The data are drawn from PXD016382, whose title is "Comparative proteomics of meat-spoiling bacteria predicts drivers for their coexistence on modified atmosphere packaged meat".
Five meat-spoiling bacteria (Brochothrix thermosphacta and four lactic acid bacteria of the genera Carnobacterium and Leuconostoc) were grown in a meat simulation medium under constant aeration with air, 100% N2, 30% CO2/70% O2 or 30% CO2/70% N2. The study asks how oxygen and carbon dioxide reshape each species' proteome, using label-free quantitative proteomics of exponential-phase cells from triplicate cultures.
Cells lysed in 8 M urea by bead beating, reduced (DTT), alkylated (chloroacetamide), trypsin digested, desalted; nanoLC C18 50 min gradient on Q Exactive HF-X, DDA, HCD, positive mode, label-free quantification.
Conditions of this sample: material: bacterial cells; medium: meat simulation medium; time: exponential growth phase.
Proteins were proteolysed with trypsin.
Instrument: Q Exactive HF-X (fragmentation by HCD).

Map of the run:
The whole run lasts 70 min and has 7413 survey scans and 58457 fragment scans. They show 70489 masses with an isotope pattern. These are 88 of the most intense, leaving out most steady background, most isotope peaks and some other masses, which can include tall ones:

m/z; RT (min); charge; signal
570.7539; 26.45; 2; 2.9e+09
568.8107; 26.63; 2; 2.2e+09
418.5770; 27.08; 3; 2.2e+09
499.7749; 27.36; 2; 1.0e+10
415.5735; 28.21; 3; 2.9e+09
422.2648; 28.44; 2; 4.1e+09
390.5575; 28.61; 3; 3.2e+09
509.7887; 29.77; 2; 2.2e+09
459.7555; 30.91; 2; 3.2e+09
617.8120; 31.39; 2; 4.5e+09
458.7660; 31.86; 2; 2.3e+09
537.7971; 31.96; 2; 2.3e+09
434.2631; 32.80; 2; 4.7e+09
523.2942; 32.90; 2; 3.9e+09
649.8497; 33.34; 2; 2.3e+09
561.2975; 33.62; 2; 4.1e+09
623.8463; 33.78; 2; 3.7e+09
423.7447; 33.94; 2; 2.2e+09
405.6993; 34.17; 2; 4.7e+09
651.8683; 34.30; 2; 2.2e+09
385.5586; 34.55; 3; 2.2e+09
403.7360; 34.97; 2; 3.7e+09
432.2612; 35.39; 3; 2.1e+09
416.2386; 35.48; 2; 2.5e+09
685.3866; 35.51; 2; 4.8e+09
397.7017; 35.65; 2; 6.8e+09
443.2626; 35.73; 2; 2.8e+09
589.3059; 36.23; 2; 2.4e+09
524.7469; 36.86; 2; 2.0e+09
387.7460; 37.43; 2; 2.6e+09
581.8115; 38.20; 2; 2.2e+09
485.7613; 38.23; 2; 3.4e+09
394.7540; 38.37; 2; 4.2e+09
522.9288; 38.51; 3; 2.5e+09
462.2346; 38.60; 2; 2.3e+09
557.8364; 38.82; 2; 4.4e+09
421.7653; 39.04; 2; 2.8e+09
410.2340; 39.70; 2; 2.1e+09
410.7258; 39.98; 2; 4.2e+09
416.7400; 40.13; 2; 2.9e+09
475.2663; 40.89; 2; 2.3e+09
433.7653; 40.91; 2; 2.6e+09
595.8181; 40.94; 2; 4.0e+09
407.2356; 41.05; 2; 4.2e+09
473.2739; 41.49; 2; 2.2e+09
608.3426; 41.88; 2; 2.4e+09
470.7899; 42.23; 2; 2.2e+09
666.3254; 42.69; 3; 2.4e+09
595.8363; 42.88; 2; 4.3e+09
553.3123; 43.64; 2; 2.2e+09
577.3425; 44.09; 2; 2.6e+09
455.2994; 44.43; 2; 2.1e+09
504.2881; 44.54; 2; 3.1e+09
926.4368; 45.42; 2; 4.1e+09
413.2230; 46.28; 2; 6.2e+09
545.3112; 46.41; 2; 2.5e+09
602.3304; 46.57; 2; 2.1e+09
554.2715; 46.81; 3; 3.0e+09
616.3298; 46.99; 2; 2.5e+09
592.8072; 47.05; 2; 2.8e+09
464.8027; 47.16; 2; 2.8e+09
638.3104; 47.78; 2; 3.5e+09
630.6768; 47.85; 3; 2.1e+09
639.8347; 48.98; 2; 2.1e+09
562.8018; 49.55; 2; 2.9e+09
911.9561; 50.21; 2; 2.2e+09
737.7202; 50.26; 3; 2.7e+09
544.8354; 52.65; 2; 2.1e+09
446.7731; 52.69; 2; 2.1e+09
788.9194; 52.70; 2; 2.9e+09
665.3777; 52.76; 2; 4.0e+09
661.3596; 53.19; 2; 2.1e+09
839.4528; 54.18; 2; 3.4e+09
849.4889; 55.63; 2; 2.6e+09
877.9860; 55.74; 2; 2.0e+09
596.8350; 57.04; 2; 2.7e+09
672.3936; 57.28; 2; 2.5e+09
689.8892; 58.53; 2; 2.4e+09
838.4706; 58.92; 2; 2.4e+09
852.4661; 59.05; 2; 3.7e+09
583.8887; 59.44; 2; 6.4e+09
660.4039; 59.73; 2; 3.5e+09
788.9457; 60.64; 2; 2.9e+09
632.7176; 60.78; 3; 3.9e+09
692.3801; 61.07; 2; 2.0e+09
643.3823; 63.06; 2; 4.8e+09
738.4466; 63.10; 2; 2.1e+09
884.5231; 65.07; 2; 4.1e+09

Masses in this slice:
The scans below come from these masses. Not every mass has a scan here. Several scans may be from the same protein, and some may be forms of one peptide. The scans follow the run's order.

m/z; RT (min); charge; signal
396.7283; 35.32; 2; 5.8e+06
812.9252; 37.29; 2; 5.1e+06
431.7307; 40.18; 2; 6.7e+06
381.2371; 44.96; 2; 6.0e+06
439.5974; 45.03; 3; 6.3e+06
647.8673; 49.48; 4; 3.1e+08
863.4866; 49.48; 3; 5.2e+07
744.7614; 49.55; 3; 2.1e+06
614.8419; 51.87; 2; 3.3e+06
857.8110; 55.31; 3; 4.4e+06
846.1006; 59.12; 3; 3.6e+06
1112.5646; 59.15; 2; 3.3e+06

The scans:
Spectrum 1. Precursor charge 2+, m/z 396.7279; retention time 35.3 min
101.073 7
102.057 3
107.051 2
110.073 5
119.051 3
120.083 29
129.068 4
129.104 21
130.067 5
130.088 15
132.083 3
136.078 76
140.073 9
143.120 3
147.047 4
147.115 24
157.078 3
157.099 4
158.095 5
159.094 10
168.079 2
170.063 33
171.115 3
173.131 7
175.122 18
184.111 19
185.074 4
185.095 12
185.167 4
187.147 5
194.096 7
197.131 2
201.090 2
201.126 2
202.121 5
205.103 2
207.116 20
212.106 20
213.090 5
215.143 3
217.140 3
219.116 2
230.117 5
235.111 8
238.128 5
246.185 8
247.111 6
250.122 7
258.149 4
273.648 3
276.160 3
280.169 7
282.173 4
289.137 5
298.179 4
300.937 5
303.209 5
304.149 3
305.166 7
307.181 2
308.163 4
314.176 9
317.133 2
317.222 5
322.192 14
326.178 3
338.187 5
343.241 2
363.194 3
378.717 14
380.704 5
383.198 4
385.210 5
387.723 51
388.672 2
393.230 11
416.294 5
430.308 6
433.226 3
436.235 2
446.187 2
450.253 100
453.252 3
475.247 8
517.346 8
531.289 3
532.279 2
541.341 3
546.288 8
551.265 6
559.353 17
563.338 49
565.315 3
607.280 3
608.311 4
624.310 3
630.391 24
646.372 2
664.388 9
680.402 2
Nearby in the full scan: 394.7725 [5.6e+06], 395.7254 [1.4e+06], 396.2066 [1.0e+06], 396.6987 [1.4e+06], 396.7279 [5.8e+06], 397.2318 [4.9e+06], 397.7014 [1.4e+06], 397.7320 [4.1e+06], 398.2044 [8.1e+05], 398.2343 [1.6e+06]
ID: QTIGAFR
How sure: 99%
From: Coproporphyrinogen III oxidase (hemG, A0A1D2L3L6)
What each peak is:
* 175.122 = y1
* 322.192 = y2
* 393.230 = y3
* 450.253 = y4
* 563.338 = y5
* 282.173 = y5(2+)
* 664.388 = y6
* 230.117 = b2
* 158.095 = y1-NH3
* 305.166 = y2-NH3
* 433.226 = y4-NH3
* 646.372 = y6-H2O
* 212.106 = b2-H2O
* 213.090 = b2-NH3
* 326.178 = b3-NH3
* 383.198 = b4-NH3
* 453.252 = b5-H2O
* 101.073 = a1
* 202.121 = a2
* 387.723 = prec-H2O(2+)
* 120.083 = Imm-F

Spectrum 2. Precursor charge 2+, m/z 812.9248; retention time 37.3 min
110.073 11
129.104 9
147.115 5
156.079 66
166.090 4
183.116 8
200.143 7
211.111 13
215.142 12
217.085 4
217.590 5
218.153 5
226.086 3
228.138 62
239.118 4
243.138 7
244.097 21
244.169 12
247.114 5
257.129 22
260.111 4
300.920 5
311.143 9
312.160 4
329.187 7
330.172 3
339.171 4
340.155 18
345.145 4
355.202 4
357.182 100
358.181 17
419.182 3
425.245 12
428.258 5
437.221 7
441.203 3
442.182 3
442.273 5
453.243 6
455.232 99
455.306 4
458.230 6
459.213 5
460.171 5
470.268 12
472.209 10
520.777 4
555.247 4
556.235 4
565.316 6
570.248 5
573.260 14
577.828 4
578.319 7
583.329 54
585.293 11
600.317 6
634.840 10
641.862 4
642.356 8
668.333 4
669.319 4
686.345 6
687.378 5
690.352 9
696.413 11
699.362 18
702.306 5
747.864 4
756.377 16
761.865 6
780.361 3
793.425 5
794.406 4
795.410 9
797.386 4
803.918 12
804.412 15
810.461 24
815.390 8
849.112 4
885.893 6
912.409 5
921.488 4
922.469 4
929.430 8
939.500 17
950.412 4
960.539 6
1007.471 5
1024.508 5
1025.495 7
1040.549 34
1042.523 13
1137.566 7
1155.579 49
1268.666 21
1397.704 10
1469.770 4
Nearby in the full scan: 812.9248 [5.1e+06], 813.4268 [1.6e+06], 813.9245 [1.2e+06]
ID: LNELDTENIKPTTH
How sure: 99%
From: Aspartyl/glutamyl-tRNA(Asn/Gln) amidotransferase subunit C (gatC, A0A1D2KBY5)
What each peak is:
* 156.079 = y1
* 257.129 = y2
* 358.181 = y3
* 455.232 = y4
* 583.329 = y5
* 696.413 = y6
* 810.461 = y7
* 939.500 = y8
* 1040.549 = y9
* 520.777 = y9(2+)
* 1155.579 = y10
* 1268.666 = y11
* 634.840 = y11(2+)
* 1397.704 = y12
* 699.362 = y12(2+)
* 756.377 = y13(2+)
* 228.138 = b2
* 357.182 = b3
* 470.268 = b4
* 585.293 = b5
* 686.345 = b6
* 815.390 = b7
* 929.430 = b8
* 1042.523 = b9
* 1469.770 = b13
* 239.118 = y2-H2O
* 437.221 = y4-H2O
* 565.316 = y5-H2O
* 793.425 = y7-NH3
* 921.488 = y8-H2O
* 922.469 = y8-NH3
* 1137.566 = y10-H2O
* 690.352 = y12-H2O(2+)
* 747.864 = y13-NH3(2+)
* 211.111 = b2-NH3
* 339.171 = b3-H2O
* 340.155 = b3-NH3
* 453.243 = b4-NH3
* 668.333 = b6-H2O
* 669.319 = b6-NH3
* 797.386 = b7-H2O
* 912.409 = b8-NH3
* 1024.508 = b9-H2O
* 1025.495 = b9-NH3
* 200.143 = a2
* 329.187 = a3
* 442.273 = a4
* 803.918 = prec-H2O(2+)
* 804.412 = prec-NH3(2+)
* 215.142 = int(EL-CO)
* 217.085 = int(DT)
* 226.086 = int(NE-H2O)
* 243.138 = int(EL)
* 244.097 = int(NE)
* 312.160 = int(LDT-H2O)
* 330.172 = int(LDT)
* 345.145 = int(TEN)
* 428.258 = int(KPTT)
* 458.230 = int(TENI)
* 459.213 = int(ELDT)
* 460.171 = int(DTEN)
* 472.209 = int(NELD)
* 110.073 = Imm-H

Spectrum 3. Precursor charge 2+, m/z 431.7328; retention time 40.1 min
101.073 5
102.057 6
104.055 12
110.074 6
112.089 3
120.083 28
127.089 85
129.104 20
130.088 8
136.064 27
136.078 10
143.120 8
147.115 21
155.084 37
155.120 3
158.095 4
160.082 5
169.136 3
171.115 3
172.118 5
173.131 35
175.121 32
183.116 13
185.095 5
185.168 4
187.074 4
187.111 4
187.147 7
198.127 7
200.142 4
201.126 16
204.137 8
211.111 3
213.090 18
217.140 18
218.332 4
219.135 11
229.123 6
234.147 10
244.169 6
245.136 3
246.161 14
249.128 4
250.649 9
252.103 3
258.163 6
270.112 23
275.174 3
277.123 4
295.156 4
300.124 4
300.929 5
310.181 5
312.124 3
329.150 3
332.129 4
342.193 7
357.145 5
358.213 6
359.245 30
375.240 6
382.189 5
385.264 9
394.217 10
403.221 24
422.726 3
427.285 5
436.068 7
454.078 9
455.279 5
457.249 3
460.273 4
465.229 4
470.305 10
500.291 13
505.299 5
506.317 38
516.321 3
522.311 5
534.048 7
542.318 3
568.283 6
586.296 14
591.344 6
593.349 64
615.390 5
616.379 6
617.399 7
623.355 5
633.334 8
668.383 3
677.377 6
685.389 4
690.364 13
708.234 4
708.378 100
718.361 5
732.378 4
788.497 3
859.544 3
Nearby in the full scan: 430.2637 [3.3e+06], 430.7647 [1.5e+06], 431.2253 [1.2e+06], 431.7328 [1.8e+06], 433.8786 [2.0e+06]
ID: GPDSFLAR
How sure: 99%
From: Coproporphyrinogen III oxidase (hemG, A0A1D2L3L6)
What each peak is:
* 175.121 = y1
* 246.161 = y2
* 359.245 = y3
* 506.317 = y4
* 593.349 = y5
* 708.378 = y6
* 403.221 = y7(2+)
* 155.084 = b2
* 270.112 = b3
* 357.145 = b4
* 158.095 = y1-NH3
* 690.364 = y6-H2O
* 394.217 = y7-H2O(2+)
* 252.103 = b3-H2O
* 127.089 = a2
* 329.150 = a4
* 422.726 = prec-H2O(2+)
* 185.095 = int(PD-CO)
* 213.090 = int(PD)
* 300.124 = int(PDS)
* 112.089 = Imm-R-NH3
* 120.083 = Imm-F

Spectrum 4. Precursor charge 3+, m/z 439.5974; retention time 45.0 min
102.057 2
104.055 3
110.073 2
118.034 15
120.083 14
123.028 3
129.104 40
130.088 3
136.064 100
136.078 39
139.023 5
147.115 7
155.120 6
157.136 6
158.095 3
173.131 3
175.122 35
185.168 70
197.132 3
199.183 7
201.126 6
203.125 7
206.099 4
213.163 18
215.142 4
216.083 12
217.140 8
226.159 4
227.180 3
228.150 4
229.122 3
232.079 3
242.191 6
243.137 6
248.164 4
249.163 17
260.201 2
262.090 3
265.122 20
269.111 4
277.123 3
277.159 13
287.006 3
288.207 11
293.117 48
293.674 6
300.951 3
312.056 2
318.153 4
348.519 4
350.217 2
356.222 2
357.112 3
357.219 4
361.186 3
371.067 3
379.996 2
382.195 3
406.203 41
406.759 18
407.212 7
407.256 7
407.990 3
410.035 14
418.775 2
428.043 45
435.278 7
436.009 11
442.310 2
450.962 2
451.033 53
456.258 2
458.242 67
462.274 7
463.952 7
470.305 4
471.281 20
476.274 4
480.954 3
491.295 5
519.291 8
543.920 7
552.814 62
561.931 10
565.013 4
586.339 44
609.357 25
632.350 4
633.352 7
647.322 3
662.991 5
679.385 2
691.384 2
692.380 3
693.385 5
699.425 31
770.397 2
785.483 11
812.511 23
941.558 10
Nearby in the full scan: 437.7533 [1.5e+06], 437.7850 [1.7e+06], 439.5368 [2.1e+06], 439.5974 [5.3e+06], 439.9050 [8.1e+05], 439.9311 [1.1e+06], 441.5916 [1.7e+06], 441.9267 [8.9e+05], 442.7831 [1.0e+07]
ID: VLYELIKPADR
How sure: 99%
From: Coproporphyrinogen III oxidase (hemG, A0A1D2L3L6)
What each peak is:
* 175.122 = y1
* 361.186 = y3
* 458.242 = y4
* 586.339 = y5
* 293.674 = y5(2+)
* 699.425 = y6
* 350.217 = y6(2+)
* 812.511 = y7
* 406.759 = y7(2+)
* 941.558 = y8
* 471.281 = y8(2+)
* 552.814 = y9(2+)
* 609.357 = y10(2+)
* 213.163 = b2
* 158.095 = y1-NH3
* 462.274 = y8-H2O(2+)
* 185.168 = a2
* 356.222 = int(ELI)
* 406.203 = int(LYE)
* 519.291 = int(LYEL)
* 102.057 = Imm-E
* 136.078 = Imm-Y

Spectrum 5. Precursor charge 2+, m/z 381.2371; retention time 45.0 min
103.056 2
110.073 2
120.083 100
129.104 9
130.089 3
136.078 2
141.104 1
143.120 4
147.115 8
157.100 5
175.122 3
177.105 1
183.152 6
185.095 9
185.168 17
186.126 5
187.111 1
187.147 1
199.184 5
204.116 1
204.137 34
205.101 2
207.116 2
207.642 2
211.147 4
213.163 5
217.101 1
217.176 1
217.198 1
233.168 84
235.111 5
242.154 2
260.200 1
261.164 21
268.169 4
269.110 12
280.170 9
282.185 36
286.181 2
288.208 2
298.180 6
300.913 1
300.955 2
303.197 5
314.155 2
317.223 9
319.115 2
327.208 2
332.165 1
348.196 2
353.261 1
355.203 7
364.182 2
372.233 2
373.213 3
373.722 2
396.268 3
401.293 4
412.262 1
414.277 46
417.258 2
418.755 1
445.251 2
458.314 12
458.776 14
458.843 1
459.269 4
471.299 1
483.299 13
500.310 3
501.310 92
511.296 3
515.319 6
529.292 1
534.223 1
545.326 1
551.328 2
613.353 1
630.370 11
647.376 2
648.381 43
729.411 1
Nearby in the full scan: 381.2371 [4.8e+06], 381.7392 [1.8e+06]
ID: LFSPLGK
How sure: 99%
From: Coproporphyrinogen III oxidase (hemG, A0A1D2L3L6)
What each peak is:
* 147.115 = y1
* 204.137 = y2
* 317.223 = y3
* 414.277 = y4
* 207.642 = y4(2+)
* 501.310 = y5
* 648.381 = y6
* 261.164 = b2
* 348.196 = b3
* 445.251 = b4
* 129.104 = y1-H2O
* 130.089 = y1-NH3
* 186.126 = y2-H2O
* 187.111 = y2-NH3
* 396.268 = y4-H2O
* 483.299 = y5-H2O
* 242.154 = y5-H2O(2+)
* 630.370 = y6-H2O
* 233.168 = a2
* 417.258 = a4
* 372.233 = prec-H2O(2+)
* 157.100 = int(SP-CO)
* 183.152 = int(PL-CO)
* 185.095 = int(SP)
* 207.116 = int(FS-CO)
* 211.147 = int(PL)
* 217.101 = int(FS-H2O)
* 235.111 = int(FS)
* 268.169 = int(PLG)
* 280.170 = int(SPL-H2O)
* 298.180 = int(SPL)
* 314.155 = int(FSP-H2O)
* 332.165 = int(FSP)
* 355.203 = int(SPLG)
* 120.083 = Imm-F

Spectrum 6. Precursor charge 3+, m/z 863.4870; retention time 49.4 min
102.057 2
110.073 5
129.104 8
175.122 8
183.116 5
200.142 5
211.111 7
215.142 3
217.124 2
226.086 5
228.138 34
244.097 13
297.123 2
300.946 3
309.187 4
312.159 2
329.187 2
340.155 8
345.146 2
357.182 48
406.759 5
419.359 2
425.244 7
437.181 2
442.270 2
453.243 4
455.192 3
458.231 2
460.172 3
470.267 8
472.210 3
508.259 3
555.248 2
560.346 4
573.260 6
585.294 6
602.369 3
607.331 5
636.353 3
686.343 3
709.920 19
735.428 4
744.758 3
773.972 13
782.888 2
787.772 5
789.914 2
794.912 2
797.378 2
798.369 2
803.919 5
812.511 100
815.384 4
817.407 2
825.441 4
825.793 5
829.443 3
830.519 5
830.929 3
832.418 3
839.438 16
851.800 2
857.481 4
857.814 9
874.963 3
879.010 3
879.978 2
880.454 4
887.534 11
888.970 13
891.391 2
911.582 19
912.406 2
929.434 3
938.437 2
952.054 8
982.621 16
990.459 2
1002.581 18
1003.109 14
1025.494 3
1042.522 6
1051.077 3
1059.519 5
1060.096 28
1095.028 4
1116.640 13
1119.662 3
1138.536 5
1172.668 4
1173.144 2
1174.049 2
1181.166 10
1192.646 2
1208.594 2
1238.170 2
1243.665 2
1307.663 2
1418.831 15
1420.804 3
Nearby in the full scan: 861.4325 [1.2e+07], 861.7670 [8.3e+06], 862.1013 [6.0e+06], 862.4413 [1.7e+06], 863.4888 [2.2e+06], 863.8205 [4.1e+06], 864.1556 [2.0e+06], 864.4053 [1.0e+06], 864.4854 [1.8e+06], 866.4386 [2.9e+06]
Against scan 2, this peptide measures about 963.60 Da heavier. Shared peaks include that scan's b2, b3, b4, b5, b6, b7, b8 and b9. Shifted by that mass, divided by the ion's charge: scan 2's y4 to 1418.831 (y13 here), y9(2+) to 1002.581 (y18(2+) here), y11(2+) to 1116.640 (y20(2+) here), y12(2+) to 1181.166 (y21(2+) here), y13(2+) to 1238.170 (y22(2+) here).
ID: LNELDTENIKPTTHAVPLTNVLR
How sure: 99%
From: Aspartyl/glutamyl-tRNA(Asn/Gln) amidotransferase subunit C (gatC, A0A1D2KBY5)
What each peak is:
* 175.122 = y1
* 602.369 = y5
* 812.511 = y7
* 406.759 = y7(2+)
* 911.582 = y8
* 982.621 = y9
* 560.346 = y10(2+)
* 1418.831 = y13
* 709.920 = y13(2+)
* 773.972 = y14(2+)
* 830.519 = y15(2+)
* 887.534 = y16(2+)
* 952.054 = y17(2+)
* 1002.581 = y18(2+)
* 1060.096 = y19(2+)
* 1116.640 = y20(2+)
* 744.758 = y20(3+)
* 1181.166 = y21(2+)
* 787.772 = y21(3+)
* 1238.170 = y22(2+)
* 825.793 = y22(3+)
* 228.138 = b2
* 357.182 = b3
* 470.267 = b4
* 585.294 = b5
* 686.343 = b6
* 815.384 = b7
* 929.434 = b8
* 1042.522 = b9
* 803.919 = b14(2+)
* 839.438 = b15(2+)
* 888.970 = b16(2+)
* 211.111 = b2-NH3
* 340.155 = b3-NH3
* 453.243 = b4-NH3
* 797.378 = b7-H2O
* 798.369 = b7-NH3
* 912.406 = b8-NH3
* 1025.494 = b9-NH3
* 794.912 = b14-H2O(2+)
* 830.929 = b15-NH3(2+)
* 880.454 = b16-NH3(2+)
* 200.142 = a2
* 329.187 = a3
* 442.270 = a4
* 857.481 = prec-H2O(3+)
* 857.814 = prec-NH3(3+)
* 215.142 = int(LT)
* 226.086 = int(NE-H2O)
* 244.097 = int(NE)
* 345.146 = int(TEN)
* 458.231 = int(TENI)
* 460.172 = int(DTEN)
* 472.210 = int(NELD)
* 508.259 = int(PTTHA)
* 607.331 = int(PTTHAV)
* 102.057 = Imm-E
* 110.073 = Imm-H

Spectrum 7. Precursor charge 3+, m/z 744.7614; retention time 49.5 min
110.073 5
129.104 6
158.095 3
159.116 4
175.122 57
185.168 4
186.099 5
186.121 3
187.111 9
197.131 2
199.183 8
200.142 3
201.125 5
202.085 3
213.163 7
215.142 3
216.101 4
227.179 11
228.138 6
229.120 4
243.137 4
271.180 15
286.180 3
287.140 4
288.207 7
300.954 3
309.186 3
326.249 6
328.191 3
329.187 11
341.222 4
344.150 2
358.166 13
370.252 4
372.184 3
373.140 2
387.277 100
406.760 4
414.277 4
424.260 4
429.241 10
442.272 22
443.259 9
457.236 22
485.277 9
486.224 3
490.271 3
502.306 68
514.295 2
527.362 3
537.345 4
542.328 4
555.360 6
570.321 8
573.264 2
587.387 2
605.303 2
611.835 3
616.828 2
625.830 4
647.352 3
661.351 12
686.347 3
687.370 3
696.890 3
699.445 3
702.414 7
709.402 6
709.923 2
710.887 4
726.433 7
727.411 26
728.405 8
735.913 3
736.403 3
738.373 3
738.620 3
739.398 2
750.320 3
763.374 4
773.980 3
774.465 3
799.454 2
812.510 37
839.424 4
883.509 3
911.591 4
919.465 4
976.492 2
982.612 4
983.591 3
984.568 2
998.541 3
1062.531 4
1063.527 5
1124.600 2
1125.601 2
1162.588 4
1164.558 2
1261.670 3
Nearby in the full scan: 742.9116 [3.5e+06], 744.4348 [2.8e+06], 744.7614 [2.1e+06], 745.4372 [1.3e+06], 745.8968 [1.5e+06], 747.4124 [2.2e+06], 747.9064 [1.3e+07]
Relative to scan 6, the neutral mass is about 356.18 Da lighter. Recurring here: scan 6's y1, y7, y7(2+), y8, y9 and y13(2+). Shifted by that mass, divided by the ion's charge: scan 6's b5 to 229.120 (b2 here), b8 to 573.264 (b5 here), b9 to 686.347 (b6 here), b14(2+) to 625.830 (b11(2+) here), b15(2+) to 661.351 (b12(2+) here).
ID: LDTENIKPTTHAVPLTNVLR
How sure: 90%
From: Aspartyl/glutamyl-tRNA(Asn/Gln) amidotransferase subunit C (gatC, A0A1D2KBY5)
What each peak is:
* 175.122 = y1
* 288.207 = y2
* 387.277 = y3
* 812.510 = y7
* 406.760 = y7(2+)
* 911.591 = y8
* 982.612 = y9
* 709.923 = y13(2+)
* 229.120 = b2
* 573.264 = b5
* 686.347 = b6
* 625.830 = b11(2+)
* 661.351 = b12(2+)
* 710.887 = b13(2+)
* 158.095 = y1-NH3
* 271.180 = y2-NH3
* 370.252 = y3-NH3
* 616.828 = b11-H2O(2+)
* 201.125 = a2
* 329.187 = int(LTN)
* 485.277 = int(ENIK)
* 110.073 = Imm-H

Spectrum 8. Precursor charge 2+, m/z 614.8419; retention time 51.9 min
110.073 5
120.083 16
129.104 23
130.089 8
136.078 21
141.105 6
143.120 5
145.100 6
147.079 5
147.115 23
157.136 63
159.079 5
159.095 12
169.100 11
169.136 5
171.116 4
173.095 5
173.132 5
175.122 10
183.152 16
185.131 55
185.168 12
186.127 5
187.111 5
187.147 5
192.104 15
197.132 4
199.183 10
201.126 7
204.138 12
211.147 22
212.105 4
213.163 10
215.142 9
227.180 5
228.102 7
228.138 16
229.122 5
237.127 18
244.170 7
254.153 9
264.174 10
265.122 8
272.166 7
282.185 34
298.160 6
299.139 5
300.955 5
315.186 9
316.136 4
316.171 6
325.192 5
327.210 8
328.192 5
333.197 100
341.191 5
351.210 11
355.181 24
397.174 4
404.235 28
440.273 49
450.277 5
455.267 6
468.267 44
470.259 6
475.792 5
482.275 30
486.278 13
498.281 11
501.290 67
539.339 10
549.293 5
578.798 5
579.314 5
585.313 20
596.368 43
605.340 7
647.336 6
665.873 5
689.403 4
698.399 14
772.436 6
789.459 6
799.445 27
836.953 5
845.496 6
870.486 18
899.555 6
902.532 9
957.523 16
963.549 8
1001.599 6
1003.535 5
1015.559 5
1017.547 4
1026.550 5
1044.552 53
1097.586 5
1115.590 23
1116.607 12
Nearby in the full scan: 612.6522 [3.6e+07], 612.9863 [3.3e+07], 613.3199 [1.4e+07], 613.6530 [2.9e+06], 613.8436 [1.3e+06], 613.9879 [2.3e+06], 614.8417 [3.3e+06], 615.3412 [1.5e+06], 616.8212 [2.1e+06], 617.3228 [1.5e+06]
ID: IASSATLSFGFK
How sure: 95%
From: Coproporphyrinogen III oxidase (hemG, A0A1D2L3L6)
What each peak is:
* 147.115 = y1
* 351.210 = y3
* 498.281 = y4
* 585.313 = y5
* 698.399 = y6
* 799.445 = y7
* 870.486 = y8
* 957.523 = y9
* 1044.552 = y10
* 1115.590 = y11
* 185.131 = b2
* 272.166 = b3
* 129.104 = y1-H2O
* 130.089 = y1-NH3
* 333.197 = y3-H2O
* 470.259 = y9-H2O(2+)
* 1026.550 = y10-H2O
* 1097.586 = y11-H2O
* 549.293 = y11-H2O(2+)
* 254.153 = b3-H2O
* 341.191 = b4-H2O
* 157.136 = a2
* 244.170 = a3
* 120.083 = Imm-F

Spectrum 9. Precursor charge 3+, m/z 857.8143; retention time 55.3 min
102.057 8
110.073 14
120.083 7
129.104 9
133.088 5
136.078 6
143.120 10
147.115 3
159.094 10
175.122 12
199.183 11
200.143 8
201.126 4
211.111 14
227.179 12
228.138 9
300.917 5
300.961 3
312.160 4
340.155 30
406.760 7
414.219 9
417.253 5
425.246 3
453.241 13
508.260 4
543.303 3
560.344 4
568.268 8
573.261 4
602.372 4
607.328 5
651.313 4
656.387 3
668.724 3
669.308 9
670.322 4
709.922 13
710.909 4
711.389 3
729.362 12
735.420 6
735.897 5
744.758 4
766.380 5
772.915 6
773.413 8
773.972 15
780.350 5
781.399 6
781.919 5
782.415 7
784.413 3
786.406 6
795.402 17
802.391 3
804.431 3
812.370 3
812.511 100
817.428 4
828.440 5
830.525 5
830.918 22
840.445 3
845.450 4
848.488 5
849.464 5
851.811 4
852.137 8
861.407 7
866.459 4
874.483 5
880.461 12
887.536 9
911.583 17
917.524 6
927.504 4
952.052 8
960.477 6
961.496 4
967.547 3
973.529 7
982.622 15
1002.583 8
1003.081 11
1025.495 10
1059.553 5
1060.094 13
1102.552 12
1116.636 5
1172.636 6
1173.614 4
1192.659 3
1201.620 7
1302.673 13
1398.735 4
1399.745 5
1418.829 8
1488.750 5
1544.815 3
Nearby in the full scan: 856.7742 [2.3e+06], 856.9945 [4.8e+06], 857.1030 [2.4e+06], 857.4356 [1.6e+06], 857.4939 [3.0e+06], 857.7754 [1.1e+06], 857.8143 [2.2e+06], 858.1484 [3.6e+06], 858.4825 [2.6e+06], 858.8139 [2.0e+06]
Compared with scan 6, the neutral mass is about 17.02 Da lighter. The peaks in common include scan 6's y13(2+), y14(2+), y16(2+), y17(2+), y18(2+), y19(2+), y20(2+) and y20(3+). Shifted by that mass, divided by the ion's charge: that scan's b3 to 340.155, b4 to 453.241, b5 to 568.268, b9 to 1025.495, b14(2+) to 795.402.
ID: LN(-nh3)ELDTENIKPTTHAVPLTNVLR
How sure: 65%
From: Aspartyl/glutamyl-tRNA(Asn/Gln) amidotransferase subunit C (gatC, A0A1D2KBY5), if the peptide is right
What each peak is:
* 175.122 = y1
* 602.372 = y5
* 812.511 = y7
* 406.760 = y7(2+)
* 911.583 = y8
* 982.622 = y9
* 560.344 = y10(2+)
* 1418.829 = y13
* 709.922 = y13(2+)
* 773.972 = y14(2+)
* 887.536 = y16(2+)
* 952.052 = y17(2+)
* 1002.583 = y18(2+)
* 1060.094 = y19(2+)
* 1116.636 = y20(2+)
* 744.758 = y20(3+)
* 211.111 = b2
* 340.155 = b3
* 453.241 = b4
* 568.268 = b5
* 1025.495 = b9
* 795.402 = b14(2+)
* 830.918 = b15(2+)
* 880.461 = b16(2+)
* 1172.636 = y21-NH3(2+)
* 651.313 = b6-H2O
* 780.350 = b7-H2O
* 786.406 = b14-H2O(2+)
* 312.160 = a3
* 425.246 = a4
* 851.811 = prec-H2O(3+)
* 852.137 = prec-NH3(3+)
* 200.143 = int(NI-CO)
* 228.138 = int(NI)
* 508.260 = int(PTTHA)
* 607.328 = int(PTTHAV)
* 102.057 = Imm-E
* 110.073 = Imm-H
* 1003.081 = y18(2+) iso1

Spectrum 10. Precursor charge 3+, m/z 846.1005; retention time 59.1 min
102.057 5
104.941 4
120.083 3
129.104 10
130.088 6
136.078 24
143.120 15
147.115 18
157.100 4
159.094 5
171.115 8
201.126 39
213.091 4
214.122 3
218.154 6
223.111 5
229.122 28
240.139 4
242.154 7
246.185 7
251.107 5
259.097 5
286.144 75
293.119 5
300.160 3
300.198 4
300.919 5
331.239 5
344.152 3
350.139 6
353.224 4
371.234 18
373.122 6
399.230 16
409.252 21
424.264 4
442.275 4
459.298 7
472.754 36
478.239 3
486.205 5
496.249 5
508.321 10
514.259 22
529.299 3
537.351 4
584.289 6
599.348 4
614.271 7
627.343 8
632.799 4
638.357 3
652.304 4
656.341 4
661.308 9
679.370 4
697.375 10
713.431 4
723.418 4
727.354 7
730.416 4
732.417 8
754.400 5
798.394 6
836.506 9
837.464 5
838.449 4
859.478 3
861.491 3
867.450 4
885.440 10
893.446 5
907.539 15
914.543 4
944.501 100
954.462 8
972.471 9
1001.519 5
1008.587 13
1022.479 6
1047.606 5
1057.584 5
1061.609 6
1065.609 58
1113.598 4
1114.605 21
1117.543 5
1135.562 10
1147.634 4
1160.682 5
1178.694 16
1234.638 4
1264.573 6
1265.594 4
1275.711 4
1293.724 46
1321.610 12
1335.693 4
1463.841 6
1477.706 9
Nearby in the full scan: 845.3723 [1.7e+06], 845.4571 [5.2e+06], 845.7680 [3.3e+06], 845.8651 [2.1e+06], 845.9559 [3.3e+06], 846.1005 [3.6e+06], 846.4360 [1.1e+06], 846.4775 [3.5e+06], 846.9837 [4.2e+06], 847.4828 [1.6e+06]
ID: EGLHFIGMSYEGVGIPDC(cam)IQLAK selected as M+2
How sure: 99%
From: Coproporphyrinogen III oxidase (hemG, A0A1D2L3L6)
What each peak is:
* 147.115 = y1
* 218.154 = y2
* 331.239 = y3
* 459.298 = y4
* 732.417 = y6
* 944.501 = y8
* 472.754 = y8(2+)
* 1057.584 = y9
* 529.299 = y9(2+)
* 1114.605 = y10
* 300.160 = b3
* 584.289 = b5
* 697.375 = b6
* 754.400 = b7
* 885.440 = b8
* 972.471 = b9
* 1264.573 = b11
* 632.799 = b11(2+)
* 1321.610 = b12
* 661.308 = b12(2+)
* 1477.706 = b14
* 129.104 = y1-H2O
* 130.088 = y1-NH3
* 201.126 = y2-NH3
* 442.275 = y4-NH3
* 627.343 = y12-NH3(2+)
* 679.370 = b6-H2O
* 954.462 = b9-H2O
* 1117.543 = b10-H2O
* 652.304 = b12-H2O(2+)
* 102.057 = a1
* 214.122 = int(GVG)
* 286.144 = int(EGV)
* 350.139 = int(YEG)
* 373.122 = int(PDC(cam))
* 614.271 = int(PDC(cam)IQ)
* 727.354 = int(PDC(cam)IQL)
* 120.083 = Imm-F
* 136.078 = Imm-Y

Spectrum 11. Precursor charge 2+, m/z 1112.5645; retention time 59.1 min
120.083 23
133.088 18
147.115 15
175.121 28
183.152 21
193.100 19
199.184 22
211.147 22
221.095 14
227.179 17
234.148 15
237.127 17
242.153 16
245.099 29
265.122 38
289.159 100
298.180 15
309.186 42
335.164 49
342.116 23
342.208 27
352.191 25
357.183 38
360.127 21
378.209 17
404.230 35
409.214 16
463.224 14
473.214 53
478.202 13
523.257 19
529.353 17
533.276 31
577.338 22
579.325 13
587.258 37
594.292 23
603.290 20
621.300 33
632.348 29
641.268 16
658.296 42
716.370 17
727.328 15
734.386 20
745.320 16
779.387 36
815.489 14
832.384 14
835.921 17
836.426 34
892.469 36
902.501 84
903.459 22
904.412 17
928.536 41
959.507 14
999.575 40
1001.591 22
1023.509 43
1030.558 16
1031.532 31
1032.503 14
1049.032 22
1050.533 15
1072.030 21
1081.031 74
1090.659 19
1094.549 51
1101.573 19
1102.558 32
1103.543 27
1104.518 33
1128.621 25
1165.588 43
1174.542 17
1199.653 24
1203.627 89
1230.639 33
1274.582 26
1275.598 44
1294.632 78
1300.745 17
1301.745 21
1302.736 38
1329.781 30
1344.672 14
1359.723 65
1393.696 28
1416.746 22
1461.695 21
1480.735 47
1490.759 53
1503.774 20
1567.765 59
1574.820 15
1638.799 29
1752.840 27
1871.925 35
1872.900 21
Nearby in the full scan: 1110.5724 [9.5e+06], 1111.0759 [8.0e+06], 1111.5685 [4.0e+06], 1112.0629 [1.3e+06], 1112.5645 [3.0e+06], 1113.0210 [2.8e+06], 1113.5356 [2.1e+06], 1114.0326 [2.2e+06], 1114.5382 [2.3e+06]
ID: TYLQDIMGVTAEPEVTEISK
How sure: 90%
From: Coproporphyrinogen III oxidase (hemG, A0A1D2L3L6)
What each peak is:
* 147.115 = y1
* 234.148 = y2
* 577.338 = y5
* 902.501 = y8
* 1031.532 = y9
* 1102.558 = y10
* 1203.627 = y11
* 1359.723 = y13
* 1490.759 = y14
* 265.122 = b2
* 378.209 = b3
* 621.300 = b5
* 734.386 = b6
* 603.290 = b5-H2O
* 716.370 = b6-H2O
* 237.127 = a2
* 357.183 = int(LQD)
Probably co-isolated: M(ox)PDLNASSVEAAMLM(ox)VEGTAR, 2+, precursor 1113.04. Ions: y1 175.121, b2 245.099, b3 360.127, y4 404.230, b4 473.214, y5 533.276, b5 587.258, y6 632.348, b6 658.296, y7 779.387, y8 892.469, y9 1023.509, y10 1094.549, y11 1165.588, y12 1294.632, y13 1393.696, y14 1480.735, y15 1567.765, y16 1638.799, y17 1752.840

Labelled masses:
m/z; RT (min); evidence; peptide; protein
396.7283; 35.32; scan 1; QTIGAFR; hemG
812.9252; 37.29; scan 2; LNELDTENIKPTTH; gatC
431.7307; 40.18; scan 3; GPDSFLAR; hemG
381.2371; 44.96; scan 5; LFSPLGK; hemG
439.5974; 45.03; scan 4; VLYELIKPADR; hemG
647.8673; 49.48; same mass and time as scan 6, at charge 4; LNELDTENIKPTTHAVPLTNVLR; gatC
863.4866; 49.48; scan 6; LNELDTENIKPTTHAVPLTNVLR; gatC
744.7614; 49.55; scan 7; LDTENIKPTTHAVPLTNVLR; gatC
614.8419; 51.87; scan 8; IASSATLSFGFK; hemG
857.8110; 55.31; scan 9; LN(-nh3)ELDTENIKPTTHAVPLTNVLR (uncertain); gatC, if the peptide is right
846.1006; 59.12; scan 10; EGLHFIGMSYEGVGIPDC(cam)IQLAK selected as M+2; hemG
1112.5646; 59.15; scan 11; TYLQDIMGVTAEPEVTEISK; hemG

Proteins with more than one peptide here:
- Scans 1, 3, 4, 5, 8, 10 and 11: 7 peptides of Coproporphyrinogen III oxidase (hemG, A0A1D2L3L6). These scans cover residues 55-62, 118-124, 127-137, 211-217, 295-306, 376-395 and 423-445 of its 451 residues.
- Scans 2, 6 and 7: 3 peptides of Aspartyl/glutamyl-tRNA(Asn/Gln) amidotransferase subunit C (gatC, A0A1D2KBY5). These scans cover residues 42-64 of its 96 residues. Scan 9 may belong here too.